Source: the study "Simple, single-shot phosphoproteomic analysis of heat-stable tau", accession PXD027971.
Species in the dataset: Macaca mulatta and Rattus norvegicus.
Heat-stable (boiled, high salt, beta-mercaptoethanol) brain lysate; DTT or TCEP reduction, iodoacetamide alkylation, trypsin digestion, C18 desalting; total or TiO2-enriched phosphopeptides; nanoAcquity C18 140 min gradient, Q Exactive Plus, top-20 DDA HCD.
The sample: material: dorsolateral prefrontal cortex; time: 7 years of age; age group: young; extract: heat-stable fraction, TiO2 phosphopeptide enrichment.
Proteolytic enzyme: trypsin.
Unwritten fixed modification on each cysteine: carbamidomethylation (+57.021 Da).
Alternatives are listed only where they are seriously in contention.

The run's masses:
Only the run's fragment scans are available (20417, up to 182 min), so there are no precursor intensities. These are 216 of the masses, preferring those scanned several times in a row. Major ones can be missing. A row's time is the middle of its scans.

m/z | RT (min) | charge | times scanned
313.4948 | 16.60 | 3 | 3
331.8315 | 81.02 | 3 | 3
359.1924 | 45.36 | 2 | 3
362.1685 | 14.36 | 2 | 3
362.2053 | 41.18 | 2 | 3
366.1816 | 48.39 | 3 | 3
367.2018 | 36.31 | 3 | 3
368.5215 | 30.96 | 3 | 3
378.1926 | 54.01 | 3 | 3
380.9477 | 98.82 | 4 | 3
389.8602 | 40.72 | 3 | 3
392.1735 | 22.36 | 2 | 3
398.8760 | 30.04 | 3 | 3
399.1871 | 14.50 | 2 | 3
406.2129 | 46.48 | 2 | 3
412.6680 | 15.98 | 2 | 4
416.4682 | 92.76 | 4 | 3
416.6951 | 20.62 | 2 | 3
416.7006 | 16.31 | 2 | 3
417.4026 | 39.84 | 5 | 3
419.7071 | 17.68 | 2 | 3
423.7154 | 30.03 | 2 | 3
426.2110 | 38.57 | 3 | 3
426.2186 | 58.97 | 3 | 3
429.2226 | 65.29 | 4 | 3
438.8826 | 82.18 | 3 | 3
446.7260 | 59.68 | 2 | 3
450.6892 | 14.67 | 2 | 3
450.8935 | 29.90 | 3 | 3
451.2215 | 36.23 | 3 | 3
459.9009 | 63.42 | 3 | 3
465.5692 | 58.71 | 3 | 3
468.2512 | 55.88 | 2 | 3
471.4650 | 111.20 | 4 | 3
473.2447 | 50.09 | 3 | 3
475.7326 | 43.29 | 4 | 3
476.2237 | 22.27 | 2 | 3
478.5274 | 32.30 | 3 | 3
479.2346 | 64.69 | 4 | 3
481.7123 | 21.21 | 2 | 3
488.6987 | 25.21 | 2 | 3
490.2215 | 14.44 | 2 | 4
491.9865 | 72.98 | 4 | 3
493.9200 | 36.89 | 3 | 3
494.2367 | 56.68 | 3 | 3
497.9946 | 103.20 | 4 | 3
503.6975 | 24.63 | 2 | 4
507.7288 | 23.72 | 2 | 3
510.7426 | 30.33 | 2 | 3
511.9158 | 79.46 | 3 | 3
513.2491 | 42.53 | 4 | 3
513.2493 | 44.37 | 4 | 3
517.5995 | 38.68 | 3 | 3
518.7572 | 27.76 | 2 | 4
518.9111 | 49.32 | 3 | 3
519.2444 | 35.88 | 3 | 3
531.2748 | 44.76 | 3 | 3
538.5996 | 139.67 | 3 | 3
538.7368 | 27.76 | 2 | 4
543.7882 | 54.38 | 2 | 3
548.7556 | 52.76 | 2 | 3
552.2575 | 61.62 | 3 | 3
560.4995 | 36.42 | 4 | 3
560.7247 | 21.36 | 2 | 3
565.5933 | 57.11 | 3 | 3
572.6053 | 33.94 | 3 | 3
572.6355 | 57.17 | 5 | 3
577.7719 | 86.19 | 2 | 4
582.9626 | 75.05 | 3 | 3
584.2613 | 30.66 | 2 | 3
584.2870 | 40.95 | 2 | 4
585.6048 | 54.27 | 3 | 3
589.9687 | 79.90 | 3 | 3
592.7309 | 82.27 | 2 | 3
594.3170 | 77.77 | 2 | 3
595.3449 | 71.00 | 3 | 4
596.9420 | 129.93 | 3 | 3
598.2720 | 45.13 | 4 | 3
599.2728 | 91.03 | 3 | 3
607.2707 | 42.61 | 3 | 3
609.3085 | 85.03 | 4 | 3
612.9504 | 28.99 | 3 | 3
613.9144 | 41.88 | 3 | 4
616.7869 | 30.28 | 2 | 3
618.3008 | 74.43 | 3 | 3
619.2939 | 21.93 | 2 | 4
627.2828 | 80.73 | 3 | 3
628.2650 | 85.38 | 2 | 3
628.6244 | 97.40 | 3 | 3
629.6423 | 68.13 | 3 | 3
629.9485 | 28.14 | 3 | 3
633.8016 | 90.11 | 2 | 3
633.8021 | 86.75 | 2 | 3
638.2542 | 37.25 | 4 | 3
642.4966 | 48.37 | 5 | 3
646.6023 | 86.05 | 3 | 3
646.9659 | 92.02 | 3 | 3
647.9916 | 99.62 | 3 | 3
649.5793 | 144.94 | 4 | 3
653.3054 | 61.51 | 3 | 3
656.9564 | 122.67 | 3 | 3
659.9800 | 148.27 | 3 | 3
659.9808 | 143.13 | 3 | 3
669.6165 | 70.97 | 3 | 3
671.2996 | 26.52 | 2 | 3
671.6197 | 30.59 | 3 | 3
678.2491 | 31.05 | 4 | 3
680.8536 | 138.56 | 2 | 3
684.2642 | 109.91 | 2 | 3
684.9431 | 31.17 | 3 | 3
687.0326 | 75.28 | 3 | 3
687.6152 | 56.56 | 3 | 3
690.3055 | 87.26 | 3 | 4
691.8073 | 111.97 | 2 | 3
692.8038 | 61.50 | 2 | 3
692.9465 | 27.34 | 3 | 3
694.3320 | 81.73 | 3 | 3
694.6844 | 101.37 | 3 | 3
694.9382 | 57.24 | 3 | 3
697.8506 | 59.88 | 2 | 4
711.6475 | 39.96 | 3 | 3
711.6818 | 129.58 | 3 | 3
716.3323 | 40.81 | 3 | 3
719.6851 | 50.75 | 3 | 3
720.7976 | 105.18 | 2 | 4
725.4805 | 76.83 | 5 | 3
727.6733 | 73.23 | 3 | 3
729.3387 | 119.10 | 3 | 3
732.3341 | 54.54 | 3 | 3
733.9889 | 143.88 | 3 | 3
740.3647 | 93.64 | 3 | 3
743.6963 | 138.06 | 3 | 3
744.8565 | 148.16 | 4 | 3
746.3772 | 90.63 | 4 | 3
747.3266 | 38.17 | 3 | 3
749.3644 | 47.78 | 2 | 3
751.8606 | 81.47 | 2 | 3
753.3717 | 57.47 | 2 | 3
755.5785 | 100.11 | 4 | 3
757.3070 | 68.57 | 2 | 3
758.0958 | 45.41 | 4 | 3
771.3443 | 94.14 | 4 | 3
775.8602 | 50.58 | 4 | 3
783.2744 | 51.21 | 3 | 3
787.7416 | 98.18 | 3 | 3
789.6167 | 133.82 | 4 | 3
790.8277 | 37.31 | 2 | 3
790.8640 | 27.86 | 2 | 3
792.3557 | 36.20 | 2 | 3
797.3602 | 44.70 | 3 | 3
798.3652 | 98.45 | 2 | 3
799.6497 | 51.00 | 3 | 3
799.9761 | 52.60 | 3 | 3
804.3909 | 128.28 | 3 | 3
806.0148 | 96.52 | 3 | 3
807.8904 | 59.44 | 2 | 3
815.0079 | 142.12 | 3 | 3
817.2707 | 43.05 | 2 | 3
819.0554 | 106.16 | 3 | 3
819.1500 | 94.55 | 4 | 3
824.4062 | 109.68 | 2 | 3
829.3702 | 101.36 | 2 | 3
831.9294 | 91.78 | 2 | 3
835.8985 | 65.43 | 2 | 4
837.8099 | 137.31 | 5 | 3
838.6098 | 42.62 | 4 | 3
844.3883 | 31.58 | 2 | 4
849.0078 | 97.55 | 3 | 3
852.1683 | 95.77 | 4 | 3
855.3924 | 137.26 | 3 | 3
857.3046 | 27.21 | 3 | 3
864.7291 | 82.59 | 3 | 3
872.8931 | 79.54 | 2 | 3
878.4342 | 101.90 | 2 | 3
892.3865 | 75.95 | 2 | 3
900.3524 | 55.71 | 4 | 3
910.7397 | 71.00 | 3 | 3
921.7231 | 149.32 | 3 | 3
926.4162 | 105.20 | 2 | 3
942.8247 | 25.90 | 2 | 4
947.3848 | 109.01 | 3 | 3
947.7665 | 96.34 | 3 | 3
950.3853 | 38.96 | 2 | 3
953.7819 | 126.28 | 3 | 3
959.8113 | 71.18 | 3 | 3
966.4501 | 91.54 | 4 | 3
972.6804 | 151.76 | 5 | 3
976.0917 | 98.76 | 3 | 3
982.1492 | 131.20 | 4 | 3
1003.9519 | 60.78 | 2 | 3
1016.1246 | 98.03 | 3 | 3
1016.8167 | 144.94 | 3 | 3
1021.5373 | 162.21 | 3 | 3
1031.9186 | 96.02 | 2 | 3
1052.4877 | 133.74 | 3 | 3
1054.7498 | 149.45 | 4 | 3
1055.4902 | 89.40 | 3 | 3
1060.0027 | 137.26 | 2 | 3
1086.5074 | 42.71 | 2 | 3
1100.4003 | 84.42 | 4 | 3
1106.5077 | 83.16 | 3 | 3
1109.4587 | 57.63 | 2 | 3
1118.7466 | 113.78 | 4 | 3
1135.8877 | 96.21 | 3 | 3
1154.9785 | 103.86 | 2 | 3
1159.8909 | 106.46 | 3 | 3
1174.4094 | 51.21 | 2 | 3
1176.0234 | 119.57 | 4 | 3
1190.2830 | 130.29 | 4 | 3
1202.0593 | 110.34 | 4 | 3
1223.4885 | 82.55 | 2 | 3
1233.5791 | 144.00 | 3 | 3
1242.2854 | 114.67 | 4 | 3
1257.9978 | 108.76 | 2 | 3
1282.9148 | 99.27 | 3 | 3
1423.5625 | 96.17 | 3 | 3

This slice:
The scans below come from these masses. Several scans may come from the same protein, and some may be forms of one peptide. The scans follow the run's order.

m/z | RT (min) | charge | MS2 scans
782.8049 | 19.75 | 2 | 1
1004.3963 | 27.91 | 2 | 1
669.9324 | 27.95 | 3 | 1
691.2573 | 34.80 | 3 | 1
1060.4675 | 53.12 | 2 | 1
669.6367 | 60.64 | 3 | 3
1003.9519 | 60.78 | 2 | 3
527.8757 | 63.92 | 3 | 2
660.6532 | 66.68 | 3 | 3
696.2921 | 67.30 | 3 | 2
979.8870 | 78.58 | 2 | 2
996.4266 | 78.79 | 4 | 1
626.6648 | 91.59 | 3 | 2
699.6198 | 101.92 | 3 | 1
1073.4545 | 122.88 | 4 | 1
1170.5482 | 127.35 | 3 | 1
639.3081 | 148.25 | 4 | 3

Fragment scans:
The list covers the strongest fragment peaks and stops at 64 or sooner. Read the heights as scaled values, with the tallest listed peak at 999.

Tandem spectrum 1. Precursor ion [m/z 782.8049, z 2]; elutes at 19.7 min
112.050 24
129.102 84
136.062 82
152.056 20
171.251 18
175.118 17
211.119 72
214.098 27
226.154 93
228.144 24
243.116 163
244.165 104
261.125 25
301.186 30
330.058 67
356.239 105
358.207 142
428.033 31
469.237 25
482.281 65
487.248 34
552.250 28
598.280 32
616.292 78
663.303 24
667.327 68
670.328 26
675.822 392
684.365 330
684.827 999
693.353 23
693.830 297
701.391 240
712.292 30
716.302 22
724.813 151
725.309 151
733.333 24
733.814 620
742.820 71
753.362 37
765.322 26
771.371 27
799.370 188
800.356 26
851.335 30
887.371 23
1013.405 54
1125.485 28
Labelled peaks: y1-18 (129.102), b2-17 (211.119), y2-18 (226.154), b2 (228.144), y2 (244.165), y3 (301.186), b3 (356.239), y4 (358.207), y5-18 (469.237), b5-98 (482.281), y5 (487.248), y6-18 (598.280), y6 (616.292), prec-98^2+ (733.814), b8-98 (851.335), y9-98 (887.371)
Call: ARKGS[+79.9663]SS[+79.9663]DEEGGPK
Estimated probability: 55%
Also possible: ARKGS[+79.9663]S[+79.9663]SDEEGGPK [45%]
Positional isomers that this scan does not fully resolve.
Protein: A kinase-anchoring proteins AKAP-5 and AKAP-12 calmodulin (CaM)-binding domain-containing protein (EGK_15252, G7MQ44)

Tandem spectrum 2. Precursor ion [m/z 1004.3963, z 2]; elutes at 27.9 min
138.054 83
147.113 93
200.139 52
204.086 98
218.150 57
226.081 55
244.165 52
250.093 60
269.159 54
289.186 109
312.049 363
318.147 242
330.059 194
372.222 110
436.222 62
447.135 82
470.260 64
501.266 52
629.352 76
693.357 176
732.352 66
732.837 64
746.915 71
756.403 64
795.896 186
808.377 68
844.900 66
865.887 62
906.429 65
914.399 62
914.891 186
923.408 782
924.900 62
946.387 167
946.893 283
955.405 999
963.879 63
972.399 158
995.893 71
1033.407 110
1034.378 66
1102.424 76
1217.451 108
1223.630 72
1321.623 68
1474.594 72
Labelled peaks: y1 (147.113), y2-18 (200.139), y2 (218.150), y3 (289.186), y4-64 (372.222), y4 (436.222), b4 (447.135), y5-64 (501.266), y6 (693.357), y7 (808.377), prec-98^2+ (955.405), prec-64^2+ (972.399), prec-17^2+ (995.893), b9 (1033.407), b10-98 (1102.424), b11-98 (1217.451), b13-98 (1474.594)
Call: DSEDVSERDS[+79.9663]DKEM[+15.9949]AAK
Estimated probability: 90%
Also possible: DSEDVS[+79.9663]ERDSDKEM[+15.9949]AAK [10%]
Positional isomers that this scan does not fully resolve.
Protein: A kinase-anchoring proteins AKAP-5 and AKAP-12 calmodulin (CaM)-binding domain-containing protein (EGK_15252, G7MQ44)

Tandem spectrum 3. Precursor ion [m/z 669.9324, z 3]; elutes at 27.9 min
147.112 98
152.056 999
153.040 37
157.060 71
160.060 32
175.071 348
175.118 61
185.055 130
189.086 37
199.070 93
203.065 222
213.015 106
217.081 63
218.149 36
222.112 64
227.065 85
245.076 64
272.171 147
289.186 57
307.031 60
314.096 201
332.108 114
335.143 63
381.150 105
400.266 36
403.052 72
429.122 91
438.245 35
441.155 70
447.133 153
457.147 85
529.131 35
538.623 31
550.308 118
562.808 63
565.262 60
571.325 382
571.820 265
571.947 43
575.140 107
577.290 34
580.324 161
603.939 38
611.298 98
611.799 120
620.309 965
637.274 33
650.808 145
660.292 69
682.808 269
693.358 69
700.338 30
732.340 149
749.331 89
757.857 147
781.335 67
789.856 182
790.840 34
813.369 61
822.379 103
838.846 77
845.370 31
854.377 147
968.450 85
Same neutral mass as scan 2, in a different charge state and at about the same time. Recurring here: that scan's b4, y1, y2, y3 and y6.
Labelled peaks: y1 (147.112), a2 (175.071), b2-18 (185.055), b2 (203.065), y2 (218.149), y3 (289.186), b3-18 (314.096), b3 (332.108), b4-18 (429.122), b4 (447.133), y5 (565.262), prec-98^3+ (637.274), y12-98^2+ (682.808), y6 (693.358), y13-98^2+ (732.340), y13-64^2+ (749.331), y13^2+ (781.335), y14-98^2+ (789.856), y14^2+ (838.846), y15-98^2+ (854.377)
Call: DSEDVSERDS[+79.9663]DKEM[+15.9949]AAK
Estimated probability: 65%
Also possible: DSEDVS[+79.9663]ERDSDKEM[+15.9949]AAK [30%]
Positional isomers that this scan does not fully resolve.
Protein: A kinase-anchoring proteins AKAP-5 and AKAP-12 calmodulin (CaM)-binding domain-containing protein (EGK_15252, G7MQ44)

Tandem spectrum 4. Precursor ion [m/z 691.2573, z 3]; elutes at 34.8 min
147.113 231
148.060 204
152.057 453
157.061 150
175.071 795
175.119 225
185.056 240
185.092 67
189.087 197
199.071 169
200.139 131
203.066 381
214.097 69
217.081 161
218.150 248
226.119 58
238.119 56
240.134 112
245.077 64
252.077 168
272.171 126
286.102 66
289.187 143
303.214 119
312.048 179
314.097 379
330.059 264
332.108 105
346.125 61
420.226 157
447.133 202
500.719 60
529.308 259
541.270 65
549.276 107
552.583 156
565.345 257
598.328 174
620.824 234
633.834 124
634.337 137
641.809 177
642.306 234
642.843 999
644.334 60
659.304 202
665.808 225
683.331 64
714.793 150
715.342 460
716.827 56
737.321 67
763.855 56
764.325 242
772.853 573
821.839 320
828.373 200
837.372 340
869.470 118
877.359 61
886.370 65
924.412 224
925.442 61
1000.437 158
Against scan 2, this peptide measures about 63.97 Da heavier. Recurring here: that scan's b4, y1, y2 and y3.
Labelled peaks: y1 (147.113), a2 (175.071), b2-18 (185.056), y2-18 (200.139), b2 (203.066), y2 (218.150), y3 (289.187), b3-18 (314.097), b3 (332.108), y4 (420.226), b4 (447.133), y5 (549.276), y12-98^2+ (714.793), y13-98^2+ (764.325), y14-98^2+ (821.839), y15-98^2+ (886.370)
Call: DSEDVS[+79.9663]ERDS[+79.9663]DKEMAAK
Estimated probability: 99%
Protein: A kinase-anchoring proteins AKAP-5 and AKAP-12 calmodulin (CaM)-binding domain-containing protein (EGK_15252, G7MQ44)

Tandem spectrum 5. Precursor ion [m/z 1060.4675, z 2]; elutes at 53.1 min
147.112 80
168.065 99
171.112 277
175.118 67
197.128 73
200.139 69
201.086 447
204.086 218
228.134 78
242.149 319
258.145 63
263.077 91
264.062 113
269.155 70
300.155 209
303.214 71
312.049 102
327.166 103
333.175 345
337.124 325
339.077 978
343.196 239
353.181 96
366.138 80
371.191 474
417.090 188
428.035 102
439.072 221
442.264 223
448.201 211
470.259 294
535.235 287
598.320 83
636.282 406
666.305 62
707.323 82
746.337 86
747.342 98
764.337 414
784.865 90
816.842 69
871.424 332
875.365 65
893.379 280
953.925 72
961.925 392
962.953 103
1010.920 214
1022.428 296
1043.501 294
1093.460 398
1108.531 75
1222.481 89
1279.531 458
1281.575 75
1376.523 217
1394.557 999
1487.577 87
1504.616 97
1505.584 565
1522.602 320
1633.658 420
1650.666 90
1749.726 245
Labelled peaks: y1 (147.112), b2 (171.112), int(VQ-28) (200.139), int(AE) (201.086), int(VQ) (228.134), b3 (242.149), y2-18 (258.145), int(AEV) (300.155), y3 (333.175), a4 (343.196), b4-18 (353.181), b4 (371.191), a5 (442.264), y4 (448.201), b5 (470.259), y5 (535.235), b6 (598.320), y6 (636.282), y7 (707.323), y8-18 (746.337), y8 (764.337), y16-18^2+ (816.842), y17^2+ (875.365), y9 (893.379), y10 (1022.428), y11 (1093.460), y13 (1279.531), y14-18 (1376.523), y14 (1394.557), y15-18 (1504.616), y15-17 (1505.584), y15 (1522.602), y16-17 (1633.658), y16 (1650.666), y17 (1749.726)
Call: GLAEVQQDGEAEEGATSDGEK
Estimated probability: 99%
Protein: A kinase-anchoring proteins AKAP-5 and AKAP-12 calmodulin (CaM)-binding domain-containing protein (EGK_15252, G7MQ44)

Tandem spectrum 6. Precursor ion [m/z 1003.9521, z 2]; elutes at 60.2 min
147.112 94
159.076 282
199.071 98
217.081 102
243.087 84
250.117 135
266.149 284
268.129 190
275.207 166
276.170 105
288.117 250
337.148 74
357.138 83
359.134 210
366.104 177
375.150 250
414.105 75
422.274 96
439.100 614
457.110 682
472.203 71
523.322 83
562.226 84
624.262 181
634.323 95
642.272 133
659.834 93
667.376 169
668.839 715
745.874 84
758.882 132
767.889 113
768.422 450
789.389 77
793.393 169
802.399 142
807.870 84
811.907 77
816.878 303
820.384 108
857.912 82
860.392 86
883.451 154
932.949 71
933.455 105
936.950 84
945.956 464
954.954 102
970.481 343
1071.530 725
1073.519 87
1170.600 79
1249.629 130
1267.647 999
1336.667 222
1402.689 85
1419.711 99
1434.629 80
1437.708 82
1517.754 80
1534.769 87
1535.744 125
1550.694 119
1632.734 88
Labelled peaks: y1 (147.112), b2 (159.076), int(ES-18) (199.071), int(ES) (217.081), y2 (275.207), int(FK) (276.170), b3 (288.117), b4-18 (357.138), int(PTS[+79.9663]) (366.104), b4 (375.150), y3 (422.274), b5 (472.203), y4 (523.322), int(PTS[+79.9663]PV) (562.226), y12^2+ (634.323), b7-98 (642.272), y6 (667.376), y13-98^2+ (668.839), y15-98^2+ (767.889), y7 (768.422), y15-18^2+ (807.870), y15^2+ (816.878), y16^2+ (860.392), y8 (883.451), prec-98^2+ (954.954), y9 (970.481), y10 (1071.530), y11 (1170.600), y12-18 (1249.629), y12 (1267.647), y13-98 (1336.667), y14-98 (1437.708), y15-98 (1534.769), y15 (1632.734)
Call: SAESPTS[+79.9663]PVTSDTGSTFKK
Estimated probability: 99%
Protein: A kinase-anchoring proteins AKAP-5 and AKAP-12 calmodulin (CaM)-binding domain-containing protein (EGK_15252, G7MQ44)

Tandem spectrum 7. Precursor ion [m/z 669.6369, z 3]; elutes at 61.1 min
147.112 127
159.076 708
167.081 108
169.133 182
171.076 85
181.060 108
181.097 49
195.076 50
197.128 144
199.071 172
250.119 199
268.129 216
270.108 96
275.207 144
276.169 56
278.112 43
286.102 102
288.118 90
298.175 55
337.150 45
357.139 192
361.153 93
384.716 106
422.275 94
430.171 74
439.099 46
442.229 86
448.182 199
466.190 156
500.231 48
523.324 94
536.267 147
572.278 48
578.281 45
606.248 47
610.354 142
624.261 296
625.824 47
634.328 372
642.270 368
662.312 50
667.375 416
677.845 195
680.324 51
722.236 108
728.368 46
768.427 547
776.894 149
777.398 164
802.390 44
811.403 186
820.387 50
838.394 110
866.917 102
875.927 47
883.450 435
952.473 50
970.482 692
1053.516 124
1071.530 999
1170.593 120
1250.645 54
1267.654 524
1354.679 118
The same neutral mass as scan 6, in a different charge state. A modification may sit on another residue here, which would move the fragments between the two sites. The peaks in common include that scan's y6, y7, y8, y9, y10, y11, y12 and y12^2+.
Labelled peaks: y1 (147.112), b2 (159.076), int(PV-28) (169.133), int(PV) (197.128), b3-18 (270.108), y2 (275.207), int(FK) (276.169), b3 (288.118), int(PVT) (298.175), b4-98 (357.139), y7^2+ (384.716), y3 (422.275), y8^2+ (442.229), int(PVTSD) (500.231), y4 (523.324), y10^2+ (536.267), y5 (610.354), y12^2+ (634.328), b7-98 (642.270), y6 (667.375), y13^2+ (677.845), b7-18 (722.236), y14^2+ (728.368), y7 (768.427), y15^2+ (776.894), y15^2+ iso1 (777.398), y16-98^2+ (811.403), b9-98 (838.394), y17-98^2+ (875.927), y8 (883.450), y9-18 (952.473), y9 (970.482), y10-18 (1053.516), y10 (1071.530), y11 (1170.593), y12 (1267.654), y13 (1354.679)
Call: SAES[+79.9663]PTSPVTSDTGSTFKK
Estimated probability: 99%
Protein: A kinase-anchoring proteins AKAP-5 and AKAP-12 calmodulin (CaM)-binding domain-containing protein (EGK_15252, G7MQ44)

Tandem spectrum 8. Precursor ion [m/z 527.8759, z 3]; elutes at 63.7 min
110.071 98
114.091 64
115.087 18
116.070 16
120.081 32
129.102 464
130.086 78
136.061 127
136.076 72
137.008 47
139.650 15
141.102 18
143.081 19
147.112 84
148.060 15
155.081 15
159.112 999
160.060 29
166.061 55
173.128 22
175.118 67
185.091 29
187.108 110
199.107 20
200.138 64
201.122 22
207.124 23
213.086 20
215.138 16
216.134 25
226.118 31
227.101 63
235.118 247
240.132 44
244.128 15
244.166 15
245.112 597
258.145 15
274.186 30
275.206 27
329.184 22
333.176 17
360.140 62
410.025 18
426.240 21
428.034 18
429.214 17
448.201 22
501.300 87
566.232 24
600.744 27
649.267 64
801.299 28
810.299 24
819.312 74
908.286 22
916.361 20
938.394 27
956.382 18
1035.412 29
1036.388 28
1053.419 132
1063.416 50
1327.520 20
Labelled peaks: nothing assigned
Call: no confident match

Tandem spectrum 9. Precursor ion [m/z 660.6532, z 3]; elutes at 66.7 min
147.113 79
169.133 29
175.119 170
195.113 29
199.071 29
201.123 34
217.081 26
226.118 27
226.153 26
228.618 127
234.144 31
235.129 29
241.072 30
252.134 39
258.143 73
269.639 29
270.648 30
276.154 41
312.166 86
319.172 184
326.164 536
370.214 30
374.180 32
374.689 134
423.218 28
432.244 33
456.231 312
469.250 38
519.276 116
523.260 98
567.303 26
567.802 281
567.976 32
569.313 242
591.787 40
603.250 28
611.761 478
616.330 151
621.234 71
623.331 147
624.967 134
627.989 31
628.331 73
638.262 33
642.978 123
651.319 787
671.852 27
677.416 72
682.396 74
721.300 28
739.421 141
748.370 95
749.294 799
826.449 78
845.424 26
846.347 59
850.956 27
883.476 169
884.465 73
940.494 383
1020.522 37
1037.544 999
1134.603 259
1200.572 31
Labelled peaks: y1 (175.119), int(PP) (195.113), int(QP) (226.118), y4^2+ (228.618), int(PPG) (252.134), int(SGL) (258.143), y5-18^2+ (276.154), y3 (319.172), b6-98^2+ (326.164), y7^2+ (370.214), b7-98^2+ (374.689), b8-98^2+ (423.218), y4 (456.231), int(PSRQ) (469.250), y11^2+ (519.276), b5-98 (523.260), y17^3+ (567.303), y12^2+ (567.802), y5 (569.313), y13^2+ (616.330), b5 (621.234), prec-98^3+ (627.989), b6-98 (651.319), y14-17^2+ (671.852), y6 (682.396), a6 (721.300), y7 (739.421), b7-98 (748.370), b6 (749.294), y8 (826.449), b8-98 (845.424), b7 (846.347), y9 (883.476), y10 (940.494), y11-17 (1020.522), y11 (1037.544), y12 (1134.603), b13-98 (1200.572)
Call: [+42.0106]-AS[+79.9663]PSRQPPPGGSGLLHGSR
Estimated probability: 85%
Also possible: [+42.0106]-ASPS[+79.9663]RQPPPGGSGLLHGSR [15%]
Positional isomers that this scan does not fully resolve.
Protein: LysM and putative peptidoglycan-binding domain-containing protein 1 (LYSMD1, H9Z8T1)

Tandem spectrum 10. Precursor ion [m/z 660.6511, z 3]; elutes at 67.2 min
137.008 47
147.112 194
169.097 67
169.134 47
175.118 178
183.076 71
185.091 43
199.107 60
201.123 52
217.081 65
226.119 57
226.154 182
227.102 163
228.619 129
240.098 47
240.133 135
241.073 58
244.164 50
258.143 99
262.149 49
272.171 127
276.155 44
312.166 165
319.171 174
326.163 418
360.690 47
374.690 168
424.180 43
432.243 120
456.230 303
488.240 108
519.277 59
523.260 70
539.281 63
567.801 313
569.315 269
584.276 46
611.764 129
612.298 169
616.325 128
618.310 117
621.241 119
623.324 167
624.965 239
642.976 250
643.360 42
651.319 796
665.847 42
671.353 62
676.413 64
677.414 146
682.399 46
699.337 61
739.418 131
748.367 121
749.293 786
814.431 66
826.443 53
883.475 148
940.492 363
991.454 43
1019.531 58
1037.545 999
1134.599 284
Same precursor as scan 9. The peaks in common include scan 9's y8, y9, y10, y11, y11^2+, y12, y12^2+ and y13^2+.
Labelled peaks: y1 (175.118), b2-98 (183.076), int(PS) (185.091), int(QP) (226.119), y4^2+ (228.619), int(SGL-18) (240.133), int(SGL) (258.143), y2 (262.149), y5-18^2+ (276.155), y3 (319.171), b6-98^2+ (326.163), b7-98^2+ (374.690), y4 (456.230), y11^2+ (519.277), b5-98 (523.260), y12^2+ (567.801), y5 (569.315), y13^2+ (616.325), b5 (621.241), b6-98 (651.319), y14-18^2+ (671.353), y6 (682.399), y7 (739.418), b7-98 (748.367), b6 (749.293), y8 (826.443), y9 (883.475), y10 (940.492), y11-18 (1019.531), y11 (1037.545), y12 (1134.599)
Call: [+42.0106]-AS[+79.9663]PSRQPPPGGSGLLHGSR
Estimated probability: 90%
Also possible: [+42.0106]-ASPS[+79.9663]RQPPPGGSGLLHGSR [10%]
Positional isomers that this scan does not fully resolve.
Protein: LysM and putative peptidoglycan-binding domain-containing protein 1 (LYSMD1, H9Z8T1)

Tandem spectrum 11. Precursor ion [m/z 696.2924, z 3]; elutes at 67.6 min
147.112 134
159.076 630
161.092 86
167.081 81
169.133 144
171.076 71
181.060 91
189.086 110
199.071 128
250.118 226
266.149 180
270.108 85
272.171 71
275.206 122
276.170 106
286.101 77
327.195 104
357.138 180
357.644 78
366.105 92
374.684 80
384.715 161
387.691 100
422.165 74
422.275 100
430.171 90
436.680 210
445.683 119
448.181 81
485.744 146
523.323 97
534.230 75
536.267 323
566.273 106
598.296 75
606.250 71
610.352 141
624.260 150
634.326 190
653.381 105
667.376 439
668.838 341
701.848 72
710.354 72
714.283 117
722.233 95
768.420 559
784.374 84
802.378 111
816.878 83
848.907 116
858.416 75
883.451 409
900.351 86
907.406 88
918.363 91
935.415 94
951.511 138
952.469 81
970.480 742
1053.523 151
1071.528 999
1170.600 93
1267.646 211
Against scan 6, the neutral mass is about 79.97 Da heavier. Recurring here: that scan's y7, y8, y9, y10, y11, y12, y12^2+ and y15^2+.
Labelled peaks: y1 (147.112), b2 (159.076), int(TS-28) (161.092), int(TS-18) (171.076), int(TS) (189.086), b3-18 (270.108), y2 (275.206), int(FK) (276.170), b4-98 (357.138), int(S[+79.9663]PT) (366.105), y7^2+ (384.715), y3 (422.275), y9^2+ (485.744), y4 (523.323), y10^2+ (536.267), y5 (610.352), y12^2+ (634.326), y6 (667.376), y13-98^2+ (668.838), b7-98 (722.233), y7 (768.420), y15^2+ (816.878), y8 (883.451), b9-98 (918.363), y9-18 (952.469), y9 (970.480), y10-18 (1053.523), y10 (1071.528), y11 (1170.600), y12 (1267.646)
Call: SAES[+79.9663]PTS[+79.9663]PVTSDTGSTFKK
Estimated probability: 98%
Protein: A kinase-anchoring proteins AKAP-5 and AKAP-12 calmodulin (CaM)-binding domain-containing protein (EGK_15252, G7MQ44)

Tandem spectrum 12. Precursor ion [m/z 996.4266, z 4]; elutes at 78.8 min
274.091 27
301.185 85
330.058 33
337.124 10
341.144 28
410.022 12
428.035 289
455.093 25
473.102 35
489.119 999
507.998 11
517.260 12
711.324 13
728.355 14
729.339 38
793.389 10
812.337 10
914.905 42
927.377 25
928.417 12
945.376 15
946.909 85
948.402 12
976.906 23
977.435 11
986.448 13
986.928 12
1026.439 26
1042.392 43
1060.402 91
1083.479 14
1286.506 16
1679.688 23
Labelled peaks: y3 (301.185), y5 (517.260), y7-18 (711.324), y7 (729.339), b8-18 (812.337), b9 (945.376), b18-98^2+ (948.402), y20-18^2+ (986.448), b10-18 (1042.392), b10 (1060.402), b12 (1286.506)
Call: EDEKGGDVDDPENQNS[+79.9663]ALVDTDASGGLTKESPDTN[+0.9840]GPK
Estimated probability: 55%
Protein: A kinase-anchoring proteins AKAP-5 and AKAP-12 calmodulin (CaM)-binding domain-containing protein (EGK_15252, G7MQ44), if the peptide is right

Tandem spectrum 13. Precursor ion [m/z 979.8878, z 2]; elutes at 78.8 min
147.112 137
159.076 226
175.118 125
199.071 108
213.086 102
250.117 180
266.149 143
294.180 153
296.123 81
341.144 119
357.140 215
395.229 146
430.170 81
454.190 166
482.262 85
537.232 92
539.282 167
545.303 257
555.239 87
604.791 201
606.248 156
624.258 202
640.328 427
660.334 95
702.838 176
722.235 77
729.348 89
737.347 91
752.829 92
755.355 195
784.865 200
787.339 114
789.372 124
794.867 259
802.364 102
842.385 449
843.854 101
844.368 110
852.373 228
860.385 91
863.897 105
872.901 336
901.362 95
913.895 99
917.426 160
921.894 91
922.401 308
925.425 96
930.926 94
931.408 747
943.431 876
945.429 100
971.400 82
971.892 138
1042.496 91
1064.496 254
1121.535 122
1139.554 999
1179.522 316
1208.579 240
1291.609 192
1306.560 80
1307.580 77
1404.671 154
Against scan 7, the neutral mass is about 48.13 Da lighter. Shared peaks include scan 7's b2 and y1. Shifted by that mass, divided by the ion's charge: that scan's y13 to 1306.560 (y12 here), y15^2+ to 752.829 (y14^2+ here).
Labelled peaks: y1 (147.112), b2 (159.076), y2 (294.180), b4-98 (357.140), y3 (395.229), b5-98 (454.190), y4 (482.262), y5 (539.282), b6-98 (555.239), y12-98^2+ (604.791), y6 (640.328), b7-98 (722.235), y7-18 (737.347), y14^2+ (752.829), y7 (755.355), y15-98^2+ (787.339), y8 (842.385), y9-18 (925.425), y9 (943.431), y10 (1042.496), y11-18 (1121.535), y11 (1139.554), y12-98 (1208.579), y12 (1306.560)
Call: SAES[+79.9663]PTS[+79.9663]PVTSDTGSTFK
Estimated probability: 99%
Protein: A kinase-anchoring proteins AKAP-5 and AKAP-12 calmodulin (CaM)-binding domain-containing protein (EGK_15252, G7MQ44)

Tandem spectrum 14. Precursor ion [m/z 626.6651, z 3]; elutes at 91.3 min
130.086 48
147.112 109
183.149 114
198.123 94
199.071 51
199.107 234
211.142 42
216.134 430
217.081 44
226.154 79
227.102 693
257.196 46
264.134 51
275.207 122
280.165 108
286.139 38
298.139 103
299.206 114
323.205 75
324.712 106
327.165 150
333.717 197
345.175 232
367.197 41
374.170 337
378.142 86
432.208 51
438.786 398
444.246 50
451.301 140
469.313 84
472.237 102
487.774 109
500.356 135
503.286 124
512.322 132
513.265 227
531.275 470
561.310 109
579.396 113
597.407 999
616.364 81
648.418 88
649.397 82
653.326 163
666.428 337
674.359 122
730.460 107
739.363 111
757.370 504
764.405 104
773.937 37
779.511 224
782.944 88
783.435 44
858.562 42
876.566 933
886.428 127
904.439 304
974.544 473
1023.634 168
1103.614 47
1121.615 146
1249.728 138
Labelled peaks: nothing assigned
Call: none found

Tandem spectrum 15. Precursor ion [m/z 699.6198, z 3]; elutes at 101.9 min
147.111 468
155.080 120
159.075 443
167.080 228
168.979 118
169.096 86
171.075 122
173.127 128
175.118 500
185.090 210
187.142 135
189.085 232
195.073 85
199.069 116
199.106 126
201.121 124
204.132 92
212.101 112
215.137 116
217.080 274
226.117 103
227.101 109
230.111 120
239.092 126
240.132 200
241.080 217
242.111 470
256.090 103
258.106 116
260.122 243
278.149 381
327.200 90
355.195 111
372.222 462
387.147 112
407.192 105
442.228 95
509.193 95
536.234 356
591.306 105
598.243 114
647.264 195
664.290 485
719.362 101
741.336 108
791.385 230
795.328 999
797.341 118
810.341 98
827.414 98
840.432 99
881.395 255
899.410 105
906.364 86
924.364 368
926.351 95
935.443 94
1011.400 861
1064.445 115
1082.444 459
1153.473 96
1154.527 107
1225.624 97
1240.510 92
Labelled peaks: y1 (147.111), b2 (159.075), int(LS-28) (173.127), int(TL-28) (187.142), int(ES-28) (189.085), int(ES-18) (199.069), int(LS) (201.121), int(SAA-18) (212.101), int(TL) (215.137), int(ES) (217.080), int(SAA) (230.111), b3-18 (242.111), int(QE) (258.106), b3 (260.122), y2 (278.149), b4-18 (355.195), int(QEE) (387.147), y3 (407.192), b5-18 (442.228), y4 (536.234), y5-17 (647.264), y5 (664.290), y6 (795.328), y7-18 (906.364), y7 (924.364), b9-18 (926.351), y8 (1011.400), y9 (1082.444), y10 (1153.473), y11 (1240.510)
Call: SATLSS[+79.9663]TESAASEMQEEMK
Estimated probability: 40%
Also possible: SATLS[+79.9663]STESAASEMQEEMK [35%]; SATLSST[+79.9663]ESAASEMQEEMK [20%]
Positional isomers that this scan does not fully resolve.
Protein: A kinase-anchoring proteins AKAP-5 and AKAP-12 calmodulin (CaM)-binding domain-containing protein (EGK_15252, G7MQ44)

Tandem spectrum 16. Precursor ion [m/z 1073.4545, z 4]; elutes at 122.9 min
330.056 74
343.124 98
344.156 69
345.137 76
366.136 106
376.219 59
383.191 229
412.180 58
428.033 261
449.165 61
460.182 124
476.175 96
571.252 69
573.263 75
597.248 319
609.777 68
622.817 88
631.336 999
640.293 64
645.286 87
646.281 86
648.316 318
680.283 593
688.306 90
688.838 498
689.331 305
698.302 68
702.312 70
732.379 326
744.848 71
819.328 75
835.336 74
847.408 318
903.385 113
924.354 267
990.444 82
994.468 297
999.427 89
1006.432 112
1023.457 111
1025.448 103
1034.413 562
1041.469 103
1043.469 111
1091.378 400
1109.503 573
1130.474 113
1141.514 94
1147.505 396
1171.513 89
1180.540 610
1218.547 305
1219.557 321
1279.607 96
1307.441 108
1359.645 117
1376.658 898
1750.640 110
Labelled peaks: b3 (345.137), y3 (376.219), int(PVAD) (383.191), int(ADFD) (449.165), int(MEQA) (460.182), b4 (476.175), int(PPDSAE) (597.248), y6 (631.336), int(PVADFD) (645.286), y13^2+ (688.838), y7 (732.379), b7 (835.336), y8 (847.408), y9 (994.468), a9 (1006.432), b9 (1034.413), y10 (1109.503), b10-17 (1130.474), b10 (1147.505), y11 (1180.540), y12 (1279.607), y13-17 (1359.645), y13 (1376.658)
Call: SQEMVMEQAIPPDSAET[+79.9663]PTDSETDGSTPVADFDTPGTTQK
Estimated probability: 35%
Also possible: SQEMVMEQAIPPDS[+79.9663]AETPTDSETDGSTPVADFDTPGTTQK [15%]; SQEMVMEQAIPPDSAETPTDS[+79.9663]ETDGSTPVADFDTPGTTQK [10%]; SQEMVMEQAIPPDSAETPTDSET[+79.9663]DGSTPVADFDTPGTTQK [5%]
Positional isomers that this scan does not fully resolve.
Protein: A kinase-anchoring proteins AKAP-5 and AKAP-12 calmodulin (CaM)-binding domain-containing protein (EGK_15252, G7MQ44), if the peptide is right

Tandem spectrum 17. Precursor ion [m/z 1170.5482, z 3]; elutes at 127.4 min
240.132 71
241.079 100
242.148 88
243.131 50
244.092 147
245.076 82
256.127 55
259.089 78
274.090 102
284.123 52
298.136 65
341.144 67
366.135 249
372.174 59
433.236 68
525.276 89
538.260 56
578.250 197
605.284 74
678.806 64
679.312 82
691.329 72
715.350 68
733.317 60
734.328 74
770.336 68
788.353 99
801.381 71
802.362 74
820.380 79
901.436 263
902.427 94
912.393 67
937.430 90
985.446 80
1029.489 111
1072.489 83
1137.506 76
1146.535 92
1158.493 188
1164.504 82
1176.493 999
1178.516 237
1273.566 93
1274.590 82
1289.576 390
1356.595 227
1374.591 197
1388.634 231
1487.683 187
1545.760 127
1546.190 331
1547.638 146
Labelled peaks: int(DGA) (244.092), int(EIE) (372.174), y5 (433.236), b5 (578.250), y7 (605.284), b6 (691.329), y8 (734.328), b7-18 (802.362), b7 (820.380), y19-17^2+ (985.446), b11-18 (1146.535), y12-18 (1158.493), y12 (1176.493), y13 (1289.576), y14 (1388.634)
Call: TM[+15.9949]TVEIEGSTVNDQQLEEVVLPSEEEGDGAGTK as its M+2 isotope
Estimated probability: 80%
Also possible: TM[+15.9949]TVEIEGSTVN[+0.9840]DQQLEEVVLPSEEEGDGAGTK as its M+1 isotope [5%]
A deamidated peptide is hard to tell from a heavier isotope of the unmodified one.
Protein: A kinase-anchoring proteins AKAP-5 and AKAP-12 calmodulin (CaM)-binding domain-containing protein (EGK_15252, G7MQ44)

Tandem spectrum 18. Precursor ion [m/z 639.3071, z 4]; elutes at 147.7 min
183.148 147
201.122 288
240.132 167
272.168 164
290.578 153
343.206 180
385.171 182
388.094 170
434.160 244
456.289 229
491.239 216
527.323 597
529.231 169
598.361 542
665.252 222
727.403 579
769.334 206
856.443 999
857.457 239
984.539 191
Labelled peaks: y2 (272.168), y3 (343.206), b6-98^2+ (385.171), b6^2+ (434.160), y4 (456.289), b4-98 (491.239), y5 (527.323), y6 (598.361), y7 (727.403), b6-98 (769.334), y8 (856.443), y9 (984.539)
Call: RQHS[+79.9663]YDTFVDLQKEEAALAPR
Estimated probability: 95%
Protein: Glutamate receptor ionotropic, NMDA 2B (Grin2b, Q00960, Rattus norvegicus)

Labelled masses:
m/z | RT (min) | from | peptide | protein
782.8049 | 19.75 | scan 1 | ARKGS[+79.9663]SS[+79.9663]DEEGGPK (site uncertain) | A kinase-anchoring proteins AKAP-5 and AKAP-12 calmodulin (CaM)-binding domain-containing protein (G7MQ44)
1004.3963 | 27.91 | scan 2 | DSEDVSERDS[+79.9663]DKEM[+15.9949]AAK (site uncertain) | A kinase-anchoring proteins AKAP-5 and AKAP-12 calmodulin (CaM)-binding domain-containing protein (G7MQ44)
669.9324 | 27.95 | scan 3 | DSEDVSERDS[+79.9663]DKEM[+15.9949]AAK (site uncertain) | A kinase-anchoring proteins AKAP-5 and AKAP-12 calmodulin (CaM)-binding domain-containing protein (G7MQ44)
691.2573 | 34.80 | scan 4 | DSEDVS[+79.9663]ERDS[+79.9663]DKEMAAK | A kinase-anchoring proteins AKAP-5 and AKAP-12 calmodulin (CaM)-binding domain-containing protein (G7MQ44)
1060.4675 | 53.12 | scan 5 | GLAEVQQDGEAEEGATSDGEK | A kinase-anchoring proteins AKAP-5 and AKAP-12 calmodulin (CaM)-binding domain-containing protein (G7MQ44)
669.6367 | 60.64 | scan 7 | SAES[+79.9663]PTSPVTSDTGSTFKK | A kinase-anchoring proteins AKAP-5 and AKAP-12 calmodulin (CaM)-binding domain-containing protein (G7MQ44)
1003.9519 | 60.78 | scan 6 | SAESPTS[+79.9663]PVTSDTGSTFKK | A kinase-anchoring proteins AKAP-5 and AKAP-12 calmodulin (CaM)-binding domain-containing protein (G7MQ44)
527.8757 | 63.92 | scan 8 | unknown | -
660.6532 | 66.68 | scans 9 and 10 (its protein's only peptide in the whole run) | [+42.0106]-AS[+79.9663]PSRQPPPGGSGLLHGSR (site uncertain) | LYSMD1 (rests on one peptide)
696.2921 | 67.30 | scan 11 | SAES[+79.9663]PTS[+79.9663]PVTSDTGSTFKK | A kinase-anchoring proteins AKAP-5 and AKAP-12 calmodulin (CaM)-binding domain-containing protein (G7MQ44)
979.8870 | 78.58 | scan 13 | SAES[+79.9663]PTS[+79.9663]PVTSDTGSTFK | A kinase-anchoring proteins AKAP-5 and AKAP-12 calmodulin (CaM)-binding domain-containing protein (G7MQ44)
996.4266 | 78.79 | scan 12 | EDEKGGDVDDPENQNS[+79.9663]ALVDTDASGGLTKESPDTN[+0.9840]GPK (uncertain) | A kinase-anchoring proteins AKAP-5 and AKAP-12 calmodulin (CaM)-binding domain-containing protein (G7MQ44), if the peptide is right
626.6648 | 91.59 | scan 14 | unknown | -
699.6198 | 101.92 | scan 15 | SATLSS[+79.9663]TESAASEMQEEMK (site uncertain) | A kinase-anchoring proteins AKAP-5 and AKAP-12 calmodulin (CaM)-binding domain-containing protein (G7MQ44)
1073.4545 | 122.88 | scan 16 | SQEMVMEQAIPPDSAET[+79.9663]PTDSETDGSTPVADFDTPGTTQK (only a guess) | A kinase-anchoring proteins AKAP-5 and AKAP-12 calmodulin (CaM)-binding domain-containing protein (G7MQ44), if the peptide is right
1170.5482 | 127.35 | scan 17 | TM[+15.9949]TVEIEGSTVNDQQLEEVVLPSEEEGDGAGTK as its M+2 isotope (uncertain) | A kinase-anchoring proteins AKAP-5 and AKAP-12 calmodulin (CaM)-binding domain-containing protein (G7MQ44)
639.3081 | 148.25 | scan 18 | RQHS[+79.9663]YDTFVDLQKEEAALAPR | Grin2b

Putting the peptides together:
- Scans 1, 2, 3, 4, 5, 6, 7, 11, 13, 15 and 17: 7 peptides of A kinase-anchoring proteins AKAP-5 and AKAP-12 calmodulin (CaM)-binding domain-containing protein (EGK_15252, G7MQ44). These scans cover residues 57-73, 227-245, 528-548, 586-604, 638-651 and 1588-1620 of its 1729 residues. Scans 12 and 16 may belong here too.